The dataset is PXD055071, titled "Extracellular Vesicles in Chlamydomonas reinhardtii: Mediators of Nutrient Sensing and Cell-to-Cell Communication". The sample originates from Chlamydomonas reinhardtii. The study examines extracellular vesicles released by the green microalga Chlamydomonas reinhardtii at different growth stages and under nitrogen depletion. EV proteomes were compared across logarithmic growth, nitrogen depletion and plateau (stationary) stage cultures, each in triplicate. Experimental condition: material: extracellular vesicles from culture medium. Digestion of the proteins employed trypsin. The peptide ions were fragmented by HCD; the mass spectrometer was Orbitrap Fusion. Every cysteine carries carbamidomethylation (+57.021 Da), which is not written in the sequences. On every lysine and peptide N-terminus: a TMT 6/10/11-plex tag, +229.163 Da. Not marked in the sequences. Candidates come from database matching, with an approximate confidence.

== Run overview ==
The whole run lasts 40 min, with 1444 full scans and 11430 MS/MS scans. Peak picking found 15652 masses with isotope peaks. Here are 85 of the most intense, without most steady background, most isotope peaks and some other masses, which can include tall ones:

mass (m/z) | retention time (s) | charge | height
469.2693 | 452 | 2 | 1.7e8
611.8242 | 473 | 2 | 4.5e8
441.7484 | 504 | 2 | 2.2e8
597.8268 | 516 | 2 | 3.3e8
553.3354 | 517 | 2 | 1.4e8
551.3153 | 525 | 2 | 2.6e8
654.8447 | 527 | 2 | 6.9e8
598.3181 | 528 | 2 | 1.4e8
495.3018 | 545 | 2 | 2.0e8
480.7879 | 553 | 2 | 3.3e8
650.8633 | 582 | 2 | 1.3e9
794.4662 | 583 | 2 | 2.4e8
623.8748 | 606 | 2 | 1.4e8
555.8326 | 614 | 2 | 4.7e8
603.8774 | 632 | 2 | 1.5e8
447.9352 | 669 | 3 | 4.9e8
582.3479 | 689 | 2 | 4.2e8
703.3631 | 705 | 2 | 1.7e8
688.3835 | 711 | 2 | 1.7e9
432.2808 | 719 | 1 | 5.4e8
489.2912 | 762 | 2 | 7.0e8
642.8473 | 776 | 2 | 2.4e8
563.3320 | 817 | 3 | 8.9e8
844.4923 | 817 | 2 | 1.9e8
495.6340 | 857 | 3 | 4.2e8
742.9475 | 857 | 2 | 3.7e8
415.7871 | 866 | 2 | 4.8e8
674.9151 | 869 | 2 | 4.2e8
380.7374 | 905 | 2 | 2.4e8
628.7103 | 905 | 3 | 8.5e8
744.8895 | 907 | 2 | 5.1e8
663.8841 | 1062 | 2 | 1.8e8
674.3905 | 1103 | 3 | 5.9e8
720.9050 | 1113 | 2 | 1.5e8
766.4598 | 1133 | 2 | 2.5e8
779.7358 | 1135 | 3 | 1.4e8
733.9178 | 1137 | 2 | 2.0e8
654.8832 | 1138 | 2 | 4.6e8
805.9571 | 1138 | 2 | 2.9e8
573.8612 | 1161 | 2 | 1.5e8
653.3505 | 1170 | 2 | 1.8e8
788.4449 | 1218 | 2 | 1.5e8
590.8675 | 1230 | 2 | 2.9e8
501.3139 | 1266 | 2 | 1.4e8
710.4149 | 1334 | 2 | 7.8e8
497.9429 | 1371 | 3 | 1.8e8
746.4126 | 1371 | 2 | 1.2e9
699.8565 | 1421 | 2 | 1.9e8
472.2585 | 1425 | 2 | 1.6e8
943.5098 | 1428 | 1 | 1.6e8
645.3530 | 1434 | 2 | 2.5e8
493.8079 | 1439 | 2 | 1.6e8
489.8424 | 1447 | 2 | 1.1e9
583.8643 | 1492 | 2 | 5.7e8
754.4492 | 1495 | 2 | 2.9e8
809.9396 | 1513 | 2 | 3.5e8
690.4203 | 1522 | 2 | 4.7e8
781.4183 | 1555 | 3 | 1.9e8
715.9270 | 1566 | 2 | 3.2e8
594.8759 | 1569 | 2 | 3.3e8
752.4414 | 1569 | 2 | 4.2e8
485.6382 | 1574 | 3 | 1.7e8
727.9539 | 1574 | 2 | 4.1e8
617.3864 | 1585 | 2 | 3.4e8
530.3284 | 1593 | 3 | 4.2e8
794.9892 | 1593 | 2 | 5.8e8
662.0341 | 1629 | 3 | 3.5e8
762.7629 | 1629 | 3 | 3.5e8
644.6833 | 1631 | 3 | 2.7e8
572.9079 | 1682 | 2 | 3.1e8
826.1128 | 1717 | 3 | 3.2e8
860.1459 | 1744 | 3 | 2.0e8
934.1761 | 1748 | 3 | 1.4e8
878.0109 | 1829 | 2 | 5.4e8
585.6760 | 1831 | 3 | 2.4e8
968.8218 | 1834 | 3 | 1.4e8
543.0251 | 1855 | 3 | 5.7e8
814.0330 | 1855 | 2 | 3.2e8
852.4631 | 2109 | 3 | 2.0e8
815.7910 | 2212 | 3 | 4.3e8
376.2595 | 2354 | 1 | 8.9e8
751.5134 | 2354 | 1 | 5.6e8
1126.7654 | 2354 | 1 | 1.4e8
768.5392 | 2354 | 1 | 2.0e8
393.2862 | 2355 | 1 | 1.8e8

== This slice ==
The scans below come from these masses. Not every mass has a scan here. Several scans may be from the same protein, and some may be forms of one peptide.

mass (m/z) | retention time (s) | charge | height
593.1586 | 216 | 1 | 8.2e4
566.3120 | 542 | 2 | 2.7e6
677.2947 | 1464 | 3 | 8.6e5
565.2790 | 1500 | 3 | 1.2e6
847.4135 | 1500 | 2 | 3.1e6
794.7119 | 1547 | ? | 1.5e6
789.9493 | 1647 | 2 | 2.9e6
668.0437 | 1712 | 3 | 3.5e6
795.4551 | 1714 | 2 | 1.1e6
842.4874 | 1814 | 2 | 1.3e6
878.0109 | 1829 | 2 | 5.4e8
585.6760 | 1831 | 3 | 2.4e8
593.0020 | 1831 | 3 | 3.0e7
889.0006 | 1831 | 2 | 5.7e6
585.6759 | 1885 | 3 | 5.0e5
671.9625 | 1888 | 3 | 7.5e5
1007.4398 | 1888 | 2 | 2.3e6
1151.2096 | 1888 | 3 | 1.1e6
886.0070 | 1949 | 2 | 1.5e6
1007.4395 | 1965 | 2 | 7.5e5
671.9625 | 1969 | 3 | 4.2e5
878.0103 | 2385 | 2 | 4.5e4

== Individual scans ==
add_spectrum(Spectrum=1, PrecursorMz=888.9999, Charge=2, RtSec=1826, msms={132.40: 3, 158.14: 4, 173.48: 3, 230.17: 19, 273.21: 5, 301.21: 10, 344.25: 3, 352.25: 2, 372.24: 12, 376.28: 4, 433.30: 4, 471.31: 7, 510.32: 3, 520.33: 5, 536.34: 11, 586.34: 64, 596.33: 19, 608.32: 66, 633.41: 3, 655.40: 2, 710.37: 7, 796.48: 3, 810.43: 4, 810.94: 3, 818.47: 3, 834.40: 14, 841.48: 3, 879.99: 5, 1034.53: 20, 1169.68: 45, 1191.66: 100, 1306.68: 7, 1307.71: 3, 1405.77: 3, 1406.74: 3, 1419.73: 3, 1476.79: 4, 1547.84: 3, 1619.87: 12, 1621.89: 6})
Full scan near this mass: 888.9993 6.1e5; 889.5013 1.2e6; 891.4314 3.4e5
Likeliest peptide: AAVDPYLYLSGK plus a sodium ion in place of a proton (+21.982 Da), site not determined, probable
From: Cell wall glycoprotein GP2 (gp2, A1KR25)
Annotated peaks:
608.32  b4
1169.68  y8
230.17  whole tag
372.24  b2
301.21  b1
471.31  b3
1306.68  y9
520.33  y3
879.99  parent-H2O^2
273.21  a1
1476.79  y11
433.30  y2
376.28  y1
1405.77  y10
633.41  y4
796.48  y5
344.25  a2

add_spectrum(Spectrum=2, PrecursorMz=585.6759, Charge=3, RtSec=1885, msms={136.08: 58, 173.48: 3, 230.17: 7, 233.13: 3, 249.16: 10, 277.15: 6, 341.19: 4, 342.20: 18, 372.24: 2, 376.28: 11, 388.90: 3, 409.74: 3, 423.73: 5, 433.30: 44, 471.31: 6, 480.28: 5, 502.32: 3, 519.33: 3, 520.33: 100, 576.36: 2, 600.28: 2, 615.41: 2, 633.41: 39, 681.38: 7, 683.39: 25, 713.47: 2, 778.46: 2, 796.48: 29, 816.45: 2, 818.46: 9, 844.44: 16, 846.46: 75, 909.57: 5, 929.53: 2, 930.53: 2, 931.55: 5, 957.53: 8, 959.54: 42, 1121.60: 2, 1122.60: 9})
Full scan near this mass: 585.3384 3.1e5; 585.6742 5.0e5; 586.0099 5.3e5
Against scan 1, the neutral mass is about 21.98 Da lighter. The peaks in common include scan 1's b2, b3, y1, y2, y3, y4 and y5.
Likeliest peptide: AAVDPYLYLSGK, confident
From: Cell wall glycoprotein GP2 (gp2, A1KR25)
Annotated peaks:
520.33  y3
846.46  b6
136.08  imm Y
433.30  y2
959.54  b7
633.41  y4
796.48  y5
683.39  b5
376.28  y1
249.16  internal YL-CO
818.46  a6
1122.60  b8
230.17  whole tag
277.15  internal YL
471.31  b3
931.55  a7
909.57  y6
502.32  y3-H2O
778.46  y5-H2O
372.24  b2
615.41  y4-H2O

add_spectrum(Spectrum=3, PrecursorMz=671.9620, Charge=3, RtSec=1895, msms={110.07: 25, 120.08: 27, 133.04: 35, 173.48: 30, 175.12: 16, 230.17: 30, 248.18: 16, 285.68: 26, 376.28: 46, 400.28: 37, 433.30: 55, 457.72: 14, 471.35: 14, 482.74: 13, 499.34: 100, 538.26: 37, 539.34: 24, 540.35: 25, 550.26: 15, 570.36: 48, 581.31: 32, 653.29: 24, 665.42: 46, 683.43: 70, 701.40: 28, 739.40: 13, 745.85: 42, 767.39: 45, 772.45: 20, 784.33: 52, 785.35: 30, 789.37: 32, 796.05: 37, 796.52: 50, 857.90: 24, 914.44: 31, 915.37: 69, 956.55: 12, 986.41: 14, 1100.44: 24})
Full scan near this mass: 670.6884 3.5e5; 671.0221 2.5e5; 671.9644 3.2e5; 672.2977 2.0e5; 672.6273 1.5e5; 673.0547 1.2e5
Likeliest peptide: YTSWM(ox)NAMMDSFER, confident
From: Cell wall glycoprotein GP2 (gp2, A1KR25)
Annotated peaks:
915.37  y7
784.33  y6
767.39  b4
538.26  y4
581.31  b3
914.44  b5
230.17  whole tag
120.08  imm F
653.29  y5
1100.44  y9
175.12  y1
986.41  y8
739.40  a4

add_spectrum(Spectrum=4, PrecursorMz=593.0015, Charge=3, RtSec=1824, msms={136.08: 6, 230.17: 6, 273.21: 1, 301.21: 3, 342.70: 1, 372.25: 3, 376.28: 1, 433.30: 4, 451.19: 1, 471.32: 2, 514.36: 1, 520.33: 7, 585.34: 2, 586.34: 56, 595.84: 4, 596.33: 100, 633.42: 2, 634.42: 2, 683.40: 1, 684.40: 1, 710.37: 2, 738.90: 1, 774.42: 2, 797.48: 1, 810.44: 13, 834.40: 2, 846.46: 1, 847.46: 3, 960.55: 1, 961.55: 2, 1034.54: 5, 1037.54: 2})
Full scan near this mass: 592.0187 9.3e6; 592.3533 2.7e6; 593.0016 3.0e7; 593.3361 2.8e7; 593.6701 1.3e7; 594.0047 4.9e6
Same neutral mass and time as scan 1, whose b2, b3, y2, y3 and y4 recur. So it is probably the same peptide, although on its own this scan gives no match.
Likeliest peptide: not identified

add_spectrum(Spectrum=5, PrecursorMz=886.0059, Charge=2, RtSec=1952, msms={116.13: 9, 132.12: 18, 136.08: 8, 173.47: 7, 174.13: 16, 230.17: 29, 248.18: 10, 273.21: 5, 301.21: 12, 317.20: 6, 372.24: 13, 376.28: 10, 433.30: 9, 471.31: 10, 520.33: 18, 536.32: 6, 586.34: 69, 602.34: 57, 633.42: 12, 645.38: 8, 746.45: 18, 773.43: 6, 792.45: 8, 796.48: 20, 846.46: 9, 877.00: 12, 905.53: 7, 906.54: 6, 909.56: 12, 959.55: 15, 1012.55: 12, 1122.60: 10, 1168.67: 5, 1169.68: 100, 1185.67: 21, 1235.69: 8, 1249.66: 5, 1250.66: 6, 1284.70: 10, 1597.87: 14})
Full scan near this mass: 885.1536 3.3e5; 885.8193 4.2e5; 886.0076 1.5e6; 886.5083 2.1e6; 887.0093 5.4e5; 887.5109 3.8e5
Compared with scan 2, the neutral mass is about 15.99 Da heavier. The peaks in common include scan 2's b2, b3, y1, y2, y3, y4, y5 and y6.
Likeliest peptide: AAVDP(ox)YLYLSGK, likely
From: Cell wall glycoprotein GP2 (gp2, A1KR25), if the peptide is right
Annotated peaks:
586.34  b4
230.17  whole tag
1185.67  y8
796.48  y5
520.33  y3
372.24  b2
633.42  y4
909.56  y6
877.00  parent-H2O^2
301.21  b1
376.28  y1
471.31  b3
433.30  y2
136.08  imm Y
273.21  a1

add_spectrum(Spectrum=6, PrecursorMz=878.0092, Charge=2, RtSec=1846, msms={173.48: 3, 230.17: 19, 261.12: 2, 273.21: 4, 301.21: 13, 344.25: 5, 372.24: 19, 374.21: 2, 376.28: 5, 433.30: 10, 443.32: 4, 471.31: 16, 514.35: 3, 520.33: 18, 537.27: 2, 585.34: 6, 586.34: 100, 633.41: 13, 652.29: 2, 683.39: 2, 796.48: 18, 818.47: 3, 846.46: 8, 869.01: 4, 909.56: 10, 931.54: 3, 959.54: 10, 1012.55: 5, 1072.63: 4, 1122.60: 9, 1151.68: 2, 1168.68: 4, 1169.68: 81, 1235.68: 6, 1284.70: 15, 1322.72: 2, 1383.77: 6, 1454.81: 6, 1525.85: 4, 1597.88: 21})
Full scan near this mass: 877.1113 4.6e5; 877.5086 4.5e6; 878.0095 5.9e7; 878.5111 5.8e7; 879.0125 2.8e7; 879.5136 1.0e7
The same neutral mass as scan 2, in a different charge state. Shared peaks include that scan's b7, b8, y1, y2, y3, y4, y5 and y6.
Likeliest peptide: AAVDPYLYLSGK, confident
From: Cell wall glycoprotein GP2 (gp2, A1KR25)
Annotated peaks:
586.34  b4
1169.68  y8
372.24  b2
230.17  whole tag
520.33  y3
796.48  y5
471.31  b3
1284.70  y9
301.21  b1
633.41  y4
433.30  y2
959.54  b7
909.56  y6
1122.60  b8
846.46  b6
1454.81  y11
1383.77  y10
1235.68  b9
344.25  a2
376.28  y1
443.32  a3
869.01  parent-H2O^2
273.21  a1
1072.63  y7
931.54  a7
818.47  a6
261.12  internal PY
683.39  b5
1151.68  y8-H2O
537.27  internal PYLY
374.21  internal PYL
1322.72  b10

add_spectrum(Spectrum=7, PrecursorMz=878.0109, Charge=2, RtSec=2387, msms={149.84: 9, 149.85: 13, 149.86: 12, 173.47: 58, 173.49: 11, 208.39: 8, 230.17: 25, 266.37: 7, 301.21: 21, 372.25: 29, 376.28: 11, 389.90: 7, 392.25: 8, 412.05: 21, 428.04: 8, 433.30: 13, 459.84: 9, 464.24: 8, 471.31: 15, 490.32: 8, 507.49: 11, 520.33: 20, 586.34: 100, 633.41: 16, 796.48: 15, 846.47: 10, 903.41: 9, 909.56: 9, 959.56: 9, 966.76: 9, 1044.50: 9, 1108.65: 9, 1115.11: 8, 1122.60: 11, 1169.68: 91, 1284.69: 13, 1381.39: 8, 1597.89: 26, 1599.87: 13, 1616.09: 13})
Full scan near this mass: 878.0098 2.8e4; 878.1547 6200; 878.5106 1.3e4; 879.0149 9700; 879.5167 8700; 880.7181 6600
The same neutral mass as scan 2, in a different charge state, but 8 min later. The peaks in common include scan 2's b7, b8, y1, y2, y3, y4, y5 and y6.
Likeliest peptide: AAVDPYLYLSGK, confident
From: Cell wall glycoprotein GP2 (gp2, A1KR25)
Annotated peaks:
586.34  b4
1169.68  y8
372.25  b2
230.17  whole tag
301.21  b1
520.33  y3
633.41  y4
471.31  b3
796.48  y5
433.30  y2
1284.69  y9
1122.60  b8
376.28  y1
846.47  b6
959.56  b7
909.56  y6

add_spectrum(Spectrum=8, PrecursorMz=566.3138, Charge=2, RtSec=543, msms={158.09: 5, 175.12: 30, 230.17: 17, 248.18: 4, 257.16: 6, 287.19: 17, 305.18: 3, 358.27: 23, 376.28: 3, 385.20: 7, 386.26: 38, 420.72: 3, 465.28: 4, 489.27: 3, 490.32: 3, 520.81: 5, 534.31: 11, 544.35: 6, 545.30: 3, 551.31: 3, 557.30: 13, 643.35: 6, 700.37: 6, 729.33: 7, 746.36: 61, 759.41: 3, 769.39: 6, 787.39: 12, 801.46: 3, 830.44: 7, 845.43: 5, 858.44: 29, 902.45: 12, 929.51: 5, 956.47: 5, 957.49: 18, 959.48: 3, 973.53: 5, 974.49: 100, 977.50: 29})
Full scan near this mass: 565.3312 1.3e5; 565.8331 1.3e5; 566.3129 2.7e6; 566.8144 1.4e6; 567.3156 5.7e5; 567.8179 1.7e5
Likeliest peptide: GVPCGSAVR, confident
From: Cell wall glycoprotein GP2 (gp2, A1KR25)
Annotated peaks:
746.36  y7
386.26  b2
175.12  y1
858.44  b7
358.27  a2
957.49  b8
287.19  b1
230.17  whole tag
557.30  parent-H2O^2
787.39  b6
830.44  a7
729.33  y7-NH3
257.16  y2-NH3
700.37  b5
643.35  b4
769.39  b6-H2O
845.43  y8
158.09  y1-NH3
929.51  a8
489.27  y5
759.41  a6

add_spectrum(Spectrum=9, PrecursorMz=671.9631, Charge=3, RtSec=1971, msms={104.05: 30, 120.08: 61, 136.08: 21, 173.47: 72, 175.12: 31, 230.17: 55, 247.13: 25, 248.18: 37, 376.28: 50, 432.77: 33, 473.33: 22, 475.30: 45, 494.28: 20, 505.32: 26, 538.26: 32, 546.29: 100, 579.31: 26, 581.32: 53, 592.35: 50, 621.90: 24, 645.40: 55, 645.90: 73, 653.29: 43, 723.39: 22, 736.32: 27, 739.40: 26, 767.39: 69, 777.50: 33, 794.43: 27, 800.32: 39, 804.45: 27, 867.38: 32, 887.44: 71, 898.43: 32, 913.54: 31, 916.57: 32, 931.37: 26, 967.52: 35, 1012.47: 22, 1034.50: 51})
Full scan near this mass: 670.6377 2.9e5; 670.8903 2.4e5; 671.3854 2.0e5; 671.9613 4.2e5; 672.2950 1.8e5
The same precursor as scan 3. A modification may sit on another residue here, which would move the fragments between the two sites. Recurring here: scan 3's b3, b4, y1, y4 and y5.
Likeliest peptide: YTSWMNAMM(ox)DSFER, likely; else YTSWMNAM(ox)MDSFER, unlikely
The doubt is over which residue is modified.
From: Cell wall glycoprotein GP2 (gp2, A1KR25)
Annotated peaks for the leading candidate:
767.39  b4
120.08  imm F
230.17  whole tag
581.32  b3
653.29  y5
800.32  y6
538.26  y4
898.43  b5
175.12  y1
104.05  imm M
736.32  y6-CH4SO
931.37  y7
739.40  a4
1012.47  b6
136.08  imm Y
494.28  b2

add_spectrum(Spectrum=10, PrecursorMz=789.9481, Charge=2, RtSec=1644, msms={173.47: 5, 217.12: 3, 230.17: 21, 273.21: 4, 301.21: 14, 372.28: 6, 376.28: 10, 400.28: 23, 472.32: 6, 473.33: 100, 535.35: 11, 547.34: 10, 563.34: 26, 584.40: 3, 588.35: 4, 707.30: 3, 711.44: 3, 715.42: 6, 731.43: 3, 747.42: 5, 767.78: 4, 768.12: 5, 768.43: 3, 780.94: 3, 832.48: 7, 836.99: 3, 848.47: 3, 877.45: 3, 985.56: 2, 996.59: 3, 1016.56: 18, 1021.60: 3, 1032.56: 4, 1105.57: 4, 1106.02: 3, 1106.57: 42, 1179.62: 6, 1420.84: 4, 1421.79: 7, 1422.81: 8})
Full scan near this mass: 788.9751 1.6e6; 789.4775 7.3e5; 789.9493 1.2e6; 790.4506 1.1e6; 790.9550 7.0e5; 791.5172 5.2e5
Likeliest peptide: AVFP(ox)SPFDPK, possible; else AVFPSP(ox)FDPK, unlikely
The doubt is over which residue is modified.
From: Cell wall glycoprotein GP2 (gp2, A1KR25), if the peptide is right
Annotated peaks for the leading candidate:
473.33  y2
1106.57  b8
400.28  b2
230.17  whole tag
301.21  b1
376.28  y1
547.34  b3
832.48  y5
1179.62  y8
372.28  a2
747.42  b5
1032.56  y7
273.21  a1
588.35  y3
780.94  parent-H2O^2

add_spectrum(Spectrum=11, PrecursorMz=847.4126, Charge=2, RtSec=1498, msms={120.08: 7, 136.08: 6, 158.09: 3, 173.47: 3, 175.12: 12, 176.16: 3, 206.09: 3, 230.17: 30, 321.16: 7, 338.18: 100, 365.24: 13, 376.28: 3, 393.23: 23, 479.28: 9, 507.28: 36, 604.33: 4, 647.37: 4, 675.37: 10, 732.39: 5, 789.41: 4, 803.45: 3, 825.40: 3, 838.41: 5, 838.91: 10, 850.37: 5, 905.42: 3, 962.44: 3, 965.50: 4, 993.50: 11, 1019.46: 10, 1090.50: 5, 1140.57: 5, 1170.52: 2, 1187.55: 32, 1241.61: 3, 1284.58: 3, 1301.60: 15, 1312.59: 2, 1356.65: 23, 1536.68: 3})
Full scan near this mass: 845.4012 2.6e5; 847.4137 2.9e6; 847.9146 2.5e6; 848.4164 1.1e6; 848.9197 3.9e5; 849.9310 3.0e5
Likeliest peptide: YNPAGGGFFTDYR, confident
From: Cell wall glycoprotein GP2 (gp2, A1KR25)
Annotated peaks:
338.18  y2
507.28  b2
1187.55  y11
230.17  whole tag
393.23  b1
1356.65  b11
1301.60  y12
365.24  a1
175.12  y1
993.50  b8
838.91  parent-NH3^2
1019.46  y9
675.37  b4
479.28  a2
321.16  y2-NH3
120.08  imm F
136.08  imm Y
1090.50  y10
838.41  parent-H2O^2
1140.57  b9
732.39  b5
789.41  b6
965.50  a8
647.37  a4
604.33  b3
962.44  y8
1284.58  y12-NH3
158.09  y1-NH3
905.42  y7
1170.52  y11-NH3

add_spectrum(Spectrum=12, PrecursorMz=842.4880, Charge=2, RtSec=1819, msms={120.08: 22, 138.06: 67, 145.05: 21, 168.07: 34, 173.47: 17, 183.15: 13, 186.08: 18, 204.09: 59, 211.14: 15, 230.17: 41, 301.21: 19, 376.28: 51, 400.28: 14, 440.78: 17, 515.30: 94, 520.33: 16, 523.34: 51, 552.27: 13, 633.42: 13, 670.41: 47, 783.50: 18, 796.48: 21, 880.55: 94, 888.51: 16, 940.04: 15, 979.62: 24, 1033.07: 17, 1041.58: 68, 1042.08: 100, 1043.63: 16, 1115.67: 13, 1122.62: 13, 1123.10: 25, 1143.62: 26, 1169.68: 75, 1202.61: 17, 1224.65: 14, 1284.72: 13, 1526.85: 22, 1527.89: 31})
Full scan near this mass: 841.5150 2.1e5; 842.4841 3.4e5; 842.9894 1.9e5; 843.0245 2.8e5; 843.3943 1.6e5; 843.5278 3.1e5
Compared with scan 6, the neutral mass is about 71.04 Da lighter. The peaks in common include that scan's b1, y1, y3, y4, y5, y8 and y9. Shifted by that mass: scan 6's b3 to 400.28 (b2 here), b4 to 515.30 (b3 here), b7 to 888.51 (b6 here).
Likeliest peptide: AVDPYLYLSGK, confident
From: Cell wall glycoprotein GP2 (gp2, A1KR25)
Annotated peaks:
515.30  b3
1169.68  y8
376.28  y1
230.17  whole tag
796.48  y5
301.21  b1
520.33  y3
888.51  b6
400.28  b2
1284.72  y9
633.42  y4

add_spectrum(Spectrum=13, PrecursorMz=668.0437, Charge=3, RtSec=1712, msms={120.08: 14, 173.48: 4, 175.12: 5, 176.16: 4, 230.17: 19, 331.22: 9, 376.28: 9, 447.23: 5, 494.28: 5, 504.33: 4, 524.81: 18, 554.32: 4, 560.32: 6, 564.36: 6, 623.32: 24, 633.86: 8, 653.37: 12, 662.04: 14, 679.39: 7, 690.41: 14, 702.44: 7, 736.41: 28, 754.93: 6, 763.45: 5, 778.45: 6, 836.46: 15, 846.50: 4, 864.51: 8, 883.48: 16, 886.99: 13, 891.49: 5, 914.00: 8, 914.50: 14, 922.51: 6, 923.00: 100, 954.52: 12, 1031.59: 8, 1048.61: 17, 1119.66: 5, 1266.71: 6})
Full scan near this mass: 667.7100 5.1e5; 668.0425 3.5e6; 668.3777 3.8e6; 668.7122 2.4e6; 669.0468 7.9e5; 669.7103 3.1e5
Likeliest peptide: TYEIFAPFKGTGGR, confident
From: Cell wall glycoprotein GP2 (gp2, A1KR25)
Annotated peaks:
736.41  b4
623.32  b3
230.17  whole tag
524.81  y8^2
1048.61  y8
883.48  b5
836.46  y13^2
662.04  parent-H2O^3
690.41  y11^2
120.08  imm F
954.52  b6
331.22  b1
1031.59  y8-NH3
633.86  y10^2
560.32  y9^2
1266.71  y10
778.45  b9^2
754.93  y12^2
1119.66  y9
494.28  b2
175.12  y1
447.23  y5

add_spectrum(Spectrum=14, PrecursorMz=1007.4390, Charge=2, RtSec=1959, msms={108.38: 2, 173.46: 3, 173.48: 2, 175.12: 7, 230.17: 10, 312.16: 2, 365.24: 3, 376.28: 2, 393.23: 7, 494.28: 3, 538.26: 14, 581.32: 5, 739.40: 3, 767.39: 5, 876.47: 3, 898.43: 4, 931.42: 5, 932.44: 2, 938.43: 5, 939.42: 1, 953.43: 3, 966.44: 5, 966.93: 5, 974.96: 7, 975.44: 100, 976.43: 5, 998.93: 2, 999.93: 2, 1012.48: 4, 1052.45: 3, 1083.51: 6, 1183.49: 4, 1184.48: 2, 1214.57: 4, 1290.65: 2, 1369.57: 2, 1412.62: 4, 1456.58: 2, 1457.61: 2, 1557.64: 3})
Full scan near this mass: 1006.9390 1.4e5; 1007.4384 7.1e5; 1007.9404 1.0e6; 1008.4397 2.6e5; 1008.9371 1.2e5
Same neutral mass as scan 3, in a different charge state. A modification may sit on another residue here, which would move the fragments between the two sites. The peaks in common include that scan's b3, b4, y1 and y4.
Likeliest peptide: YTSWMNAMM(ox)DSFER, likely; else YTSWMNAM(ox)MDSFER, unlikely
The doubt is over which residue is modified.
From: Cell wall glycoprotein GP2 (gp2, A1KR25)
Annotated peaks for the leading candidate:
975.44  parent-CH4SO^2
538.26  y4
230.17  whole tag
393.23  b1
175.12  y1
1083.51  b7
767.39  b4
581.32  b3
1412.62  b10-CH4SO
898.43  b5
1012.48  b6
1214.57  b8
1183.49  y10-CH4SO
365.24  a1
1052.45  y9-CH4SO
494.28  b2
1557.64  y13-CH4SO
739.40  a4
998.93  parent-NH3^2
1369.57  y11-CH4SO

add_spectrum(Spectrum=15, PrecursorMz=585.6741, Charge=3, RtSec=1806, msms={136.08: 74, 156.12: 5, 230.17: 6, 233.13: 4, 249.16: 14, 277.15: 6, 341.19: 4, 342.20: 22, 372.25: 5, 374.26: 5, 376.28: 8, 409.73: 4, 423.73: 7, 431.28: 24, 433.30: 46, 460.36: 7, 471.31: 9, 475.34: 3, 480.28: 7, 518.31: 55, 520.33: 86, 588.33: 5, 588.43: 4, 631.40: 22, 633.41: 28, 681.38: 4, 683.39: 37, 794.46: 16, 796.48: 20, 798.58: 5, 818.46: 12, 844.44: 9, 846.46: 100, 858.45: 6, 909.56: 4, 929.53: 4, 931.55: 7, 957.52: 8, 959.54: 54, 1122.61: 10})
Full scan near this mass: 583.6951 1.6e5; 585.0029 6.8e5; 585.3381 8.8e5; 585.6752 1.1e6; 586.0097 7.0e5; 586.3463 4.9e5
Same neutral mass as scan 6, at another charge. Recurring here: that scan's b7, b8, y1, y2, y3, y4, y5 and y6.
Likeliest peptide: AAVDPYLYLSGK, confident
From: Cell wall glycoprotein GP2 (gp2, A1KR25)
Annotated peaks:
846.46  b6
520.33  y3
136.08  imm Y
959.54  b7
433.30  y2
683.39  b5
633.41  y4
796.48  y5
249.16  internal YL-CO
818.46  a6
1122.61  b8
471.31  b3
376.28  y1
931.55  a7
277.15  internal YL
230.17  whole tag
372.25  b2
909.56  y6

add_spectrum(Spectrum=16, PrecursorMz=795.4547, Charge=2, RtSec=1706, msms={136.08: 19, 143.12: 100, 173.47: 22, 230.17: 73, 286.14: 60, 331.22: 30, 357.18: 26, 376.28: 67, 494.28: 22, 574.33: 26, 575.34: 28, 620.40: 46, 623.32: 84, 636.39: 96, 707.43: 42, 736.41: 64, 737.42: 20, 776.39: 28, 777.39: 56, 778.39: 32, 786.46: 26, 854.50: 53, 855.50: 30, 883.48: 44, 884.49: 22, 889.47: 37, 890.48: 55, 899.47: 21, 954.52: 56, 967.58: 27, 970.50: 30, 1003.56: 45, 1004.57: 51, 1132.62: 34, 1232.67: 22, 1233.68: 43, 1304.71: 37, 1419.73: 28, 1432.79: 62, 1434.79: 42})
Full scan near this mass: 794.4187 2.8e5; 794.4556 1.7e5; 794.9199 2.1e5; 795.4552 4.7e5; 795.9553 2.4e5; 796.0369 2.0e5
Compared with scan 13, this peptide measures about 412.21 Da lighter. The peaks in common include that scan's b1, b2, b3, b4, b5 and b6. Shifted by that mass: scan 13's y8 to 636.39 (y3 here), y9 to 707.43 (y4 here), y10 to 854.50 (y5 here).
Likeliest peptide: TYEIFAP(ox)FK, likely
From: Cell wall glycoprotein GP2 (gp2, A1KR25), if the peptide is right
Annotated peaks:
636.39  y3
623.32  b3
230.17  whole tag
376.28  y1
736.41  b4
954.52  b6
854.50  y5
883.48  b5
707.43  y4
331.22  b1
967.58  y6
786.46  parent-H2O^2
494.28  b2
136.08  imm Y

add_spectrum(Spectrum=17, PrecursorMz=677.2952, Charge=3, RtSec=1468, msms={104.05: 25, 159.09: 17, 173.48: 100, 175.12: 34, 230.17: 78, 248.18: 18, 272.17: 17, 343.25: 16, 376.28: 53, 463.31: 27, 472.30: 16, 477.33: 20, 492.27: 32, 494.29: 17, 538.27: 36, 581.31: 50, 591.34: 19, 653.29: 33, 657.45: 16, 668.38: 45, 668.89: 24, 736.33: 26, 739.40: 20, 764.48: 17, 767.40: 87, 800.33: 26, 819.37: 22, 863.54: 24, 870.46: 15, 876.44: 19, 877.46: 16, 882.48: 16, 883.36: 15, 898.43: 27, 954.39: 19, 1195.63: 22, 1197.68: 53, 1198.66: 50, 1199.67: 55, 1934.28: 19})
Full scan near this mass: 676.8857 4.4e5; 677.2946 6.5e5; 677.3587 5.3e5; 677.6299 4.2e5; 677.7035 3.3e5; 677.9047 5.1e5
Compared with scan 3, the neutral mass is about 16.00 Da heavier. Recurring here: that scan's b3, b4, y1, y4 and y5. Moved by the same mass: that scan's y6 to 800.33.
Likeliest peptide: YTSWMNAM(ox)M(ox)DSFER, probable
From: Cell wall glycoprotein GP2 (gp2, A1KR25)
Annotated peaks:
767.40  b4
230.17  whole tag
581.31  b3
538.27  y4
175.12  y1
653.29  y5
898.43  b5
800.33  y6
104.05  imm M
739.40  a4
954.39  y8-CH4SO
494.29  b2
159.09  imm W

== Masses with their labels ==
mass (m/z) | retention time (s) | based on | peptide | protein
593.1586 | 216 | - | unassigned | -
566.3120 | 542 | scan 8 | GVPCGSAVR | gp2
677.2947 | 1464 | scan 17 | YTSWMNAM(ox)M(ox)DSFER | gp2
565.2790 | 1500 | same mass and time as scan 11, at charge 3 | YNPAGGGFFTDYR | gp2
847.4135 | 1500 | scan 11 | YNPAGGGFFTDYR | gp2
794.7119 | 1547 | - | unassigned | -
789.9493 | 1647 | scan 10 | AVFP(ox)SPFDPK (only a guess) | gp2, if the peptide is right
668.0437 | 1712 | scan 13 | TYEIFAPFKGTGGR | gp2
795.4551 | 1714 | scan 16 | TYEIFAP(ox)FK (uncertain) | gp2, if the peptide is right
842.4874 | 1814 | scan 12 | AVDPYLYLSGK | gp2
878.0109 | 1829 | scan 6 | AAVDPYLYLSGK | gp2
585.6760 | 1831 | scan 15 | AAVDPYLYLSGK | gp2
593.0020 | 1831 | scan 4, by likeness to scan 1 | AAVDPYLYLSGK + a sodium ion in place of a proton (+21.982 Da) (site open) | gp2
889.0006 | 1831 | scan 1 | AAVDPYLYLSGK with a sodium ion in place of a proton (+21.982 Da) (unlocalised) | gp2
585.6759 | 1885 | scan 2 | AAVDPYLYLSGK | gp2
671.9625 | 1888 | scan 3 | YTSWM(ox)NAMMDSFER | gp2
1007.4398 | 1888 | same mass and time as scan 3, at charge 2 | YTSWM(ox)NAMMDSFER | gp2
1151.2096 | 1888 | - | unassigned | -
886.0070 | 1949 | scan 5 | AAVDP(ox)YLYLSGK (uncertain) | gp2, if the peptide is right
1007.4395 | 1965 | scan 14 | YTSWMNAMM(ox)DSFER (site uncertain) | gp2
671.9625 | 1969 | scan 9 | YTSWMNAMM(ox)DSFER (site uncertain) | gp2
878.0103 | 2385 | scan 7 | AAVDPYLYLSGK | gp2

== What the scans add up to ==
- Scans 1, 2, 3, 6, 7, 8, 9, 11, 12, 13, 14, 15 and 17: 6 peptides of Cell wall glycoprotein GP2 (gp2, A1KR25). These scans cover residues 841-854, 908-916, 918-930, 1071-1084 and 1200-1211 of its 1226 residues. Scans 5, 10 and 16 may belong here too.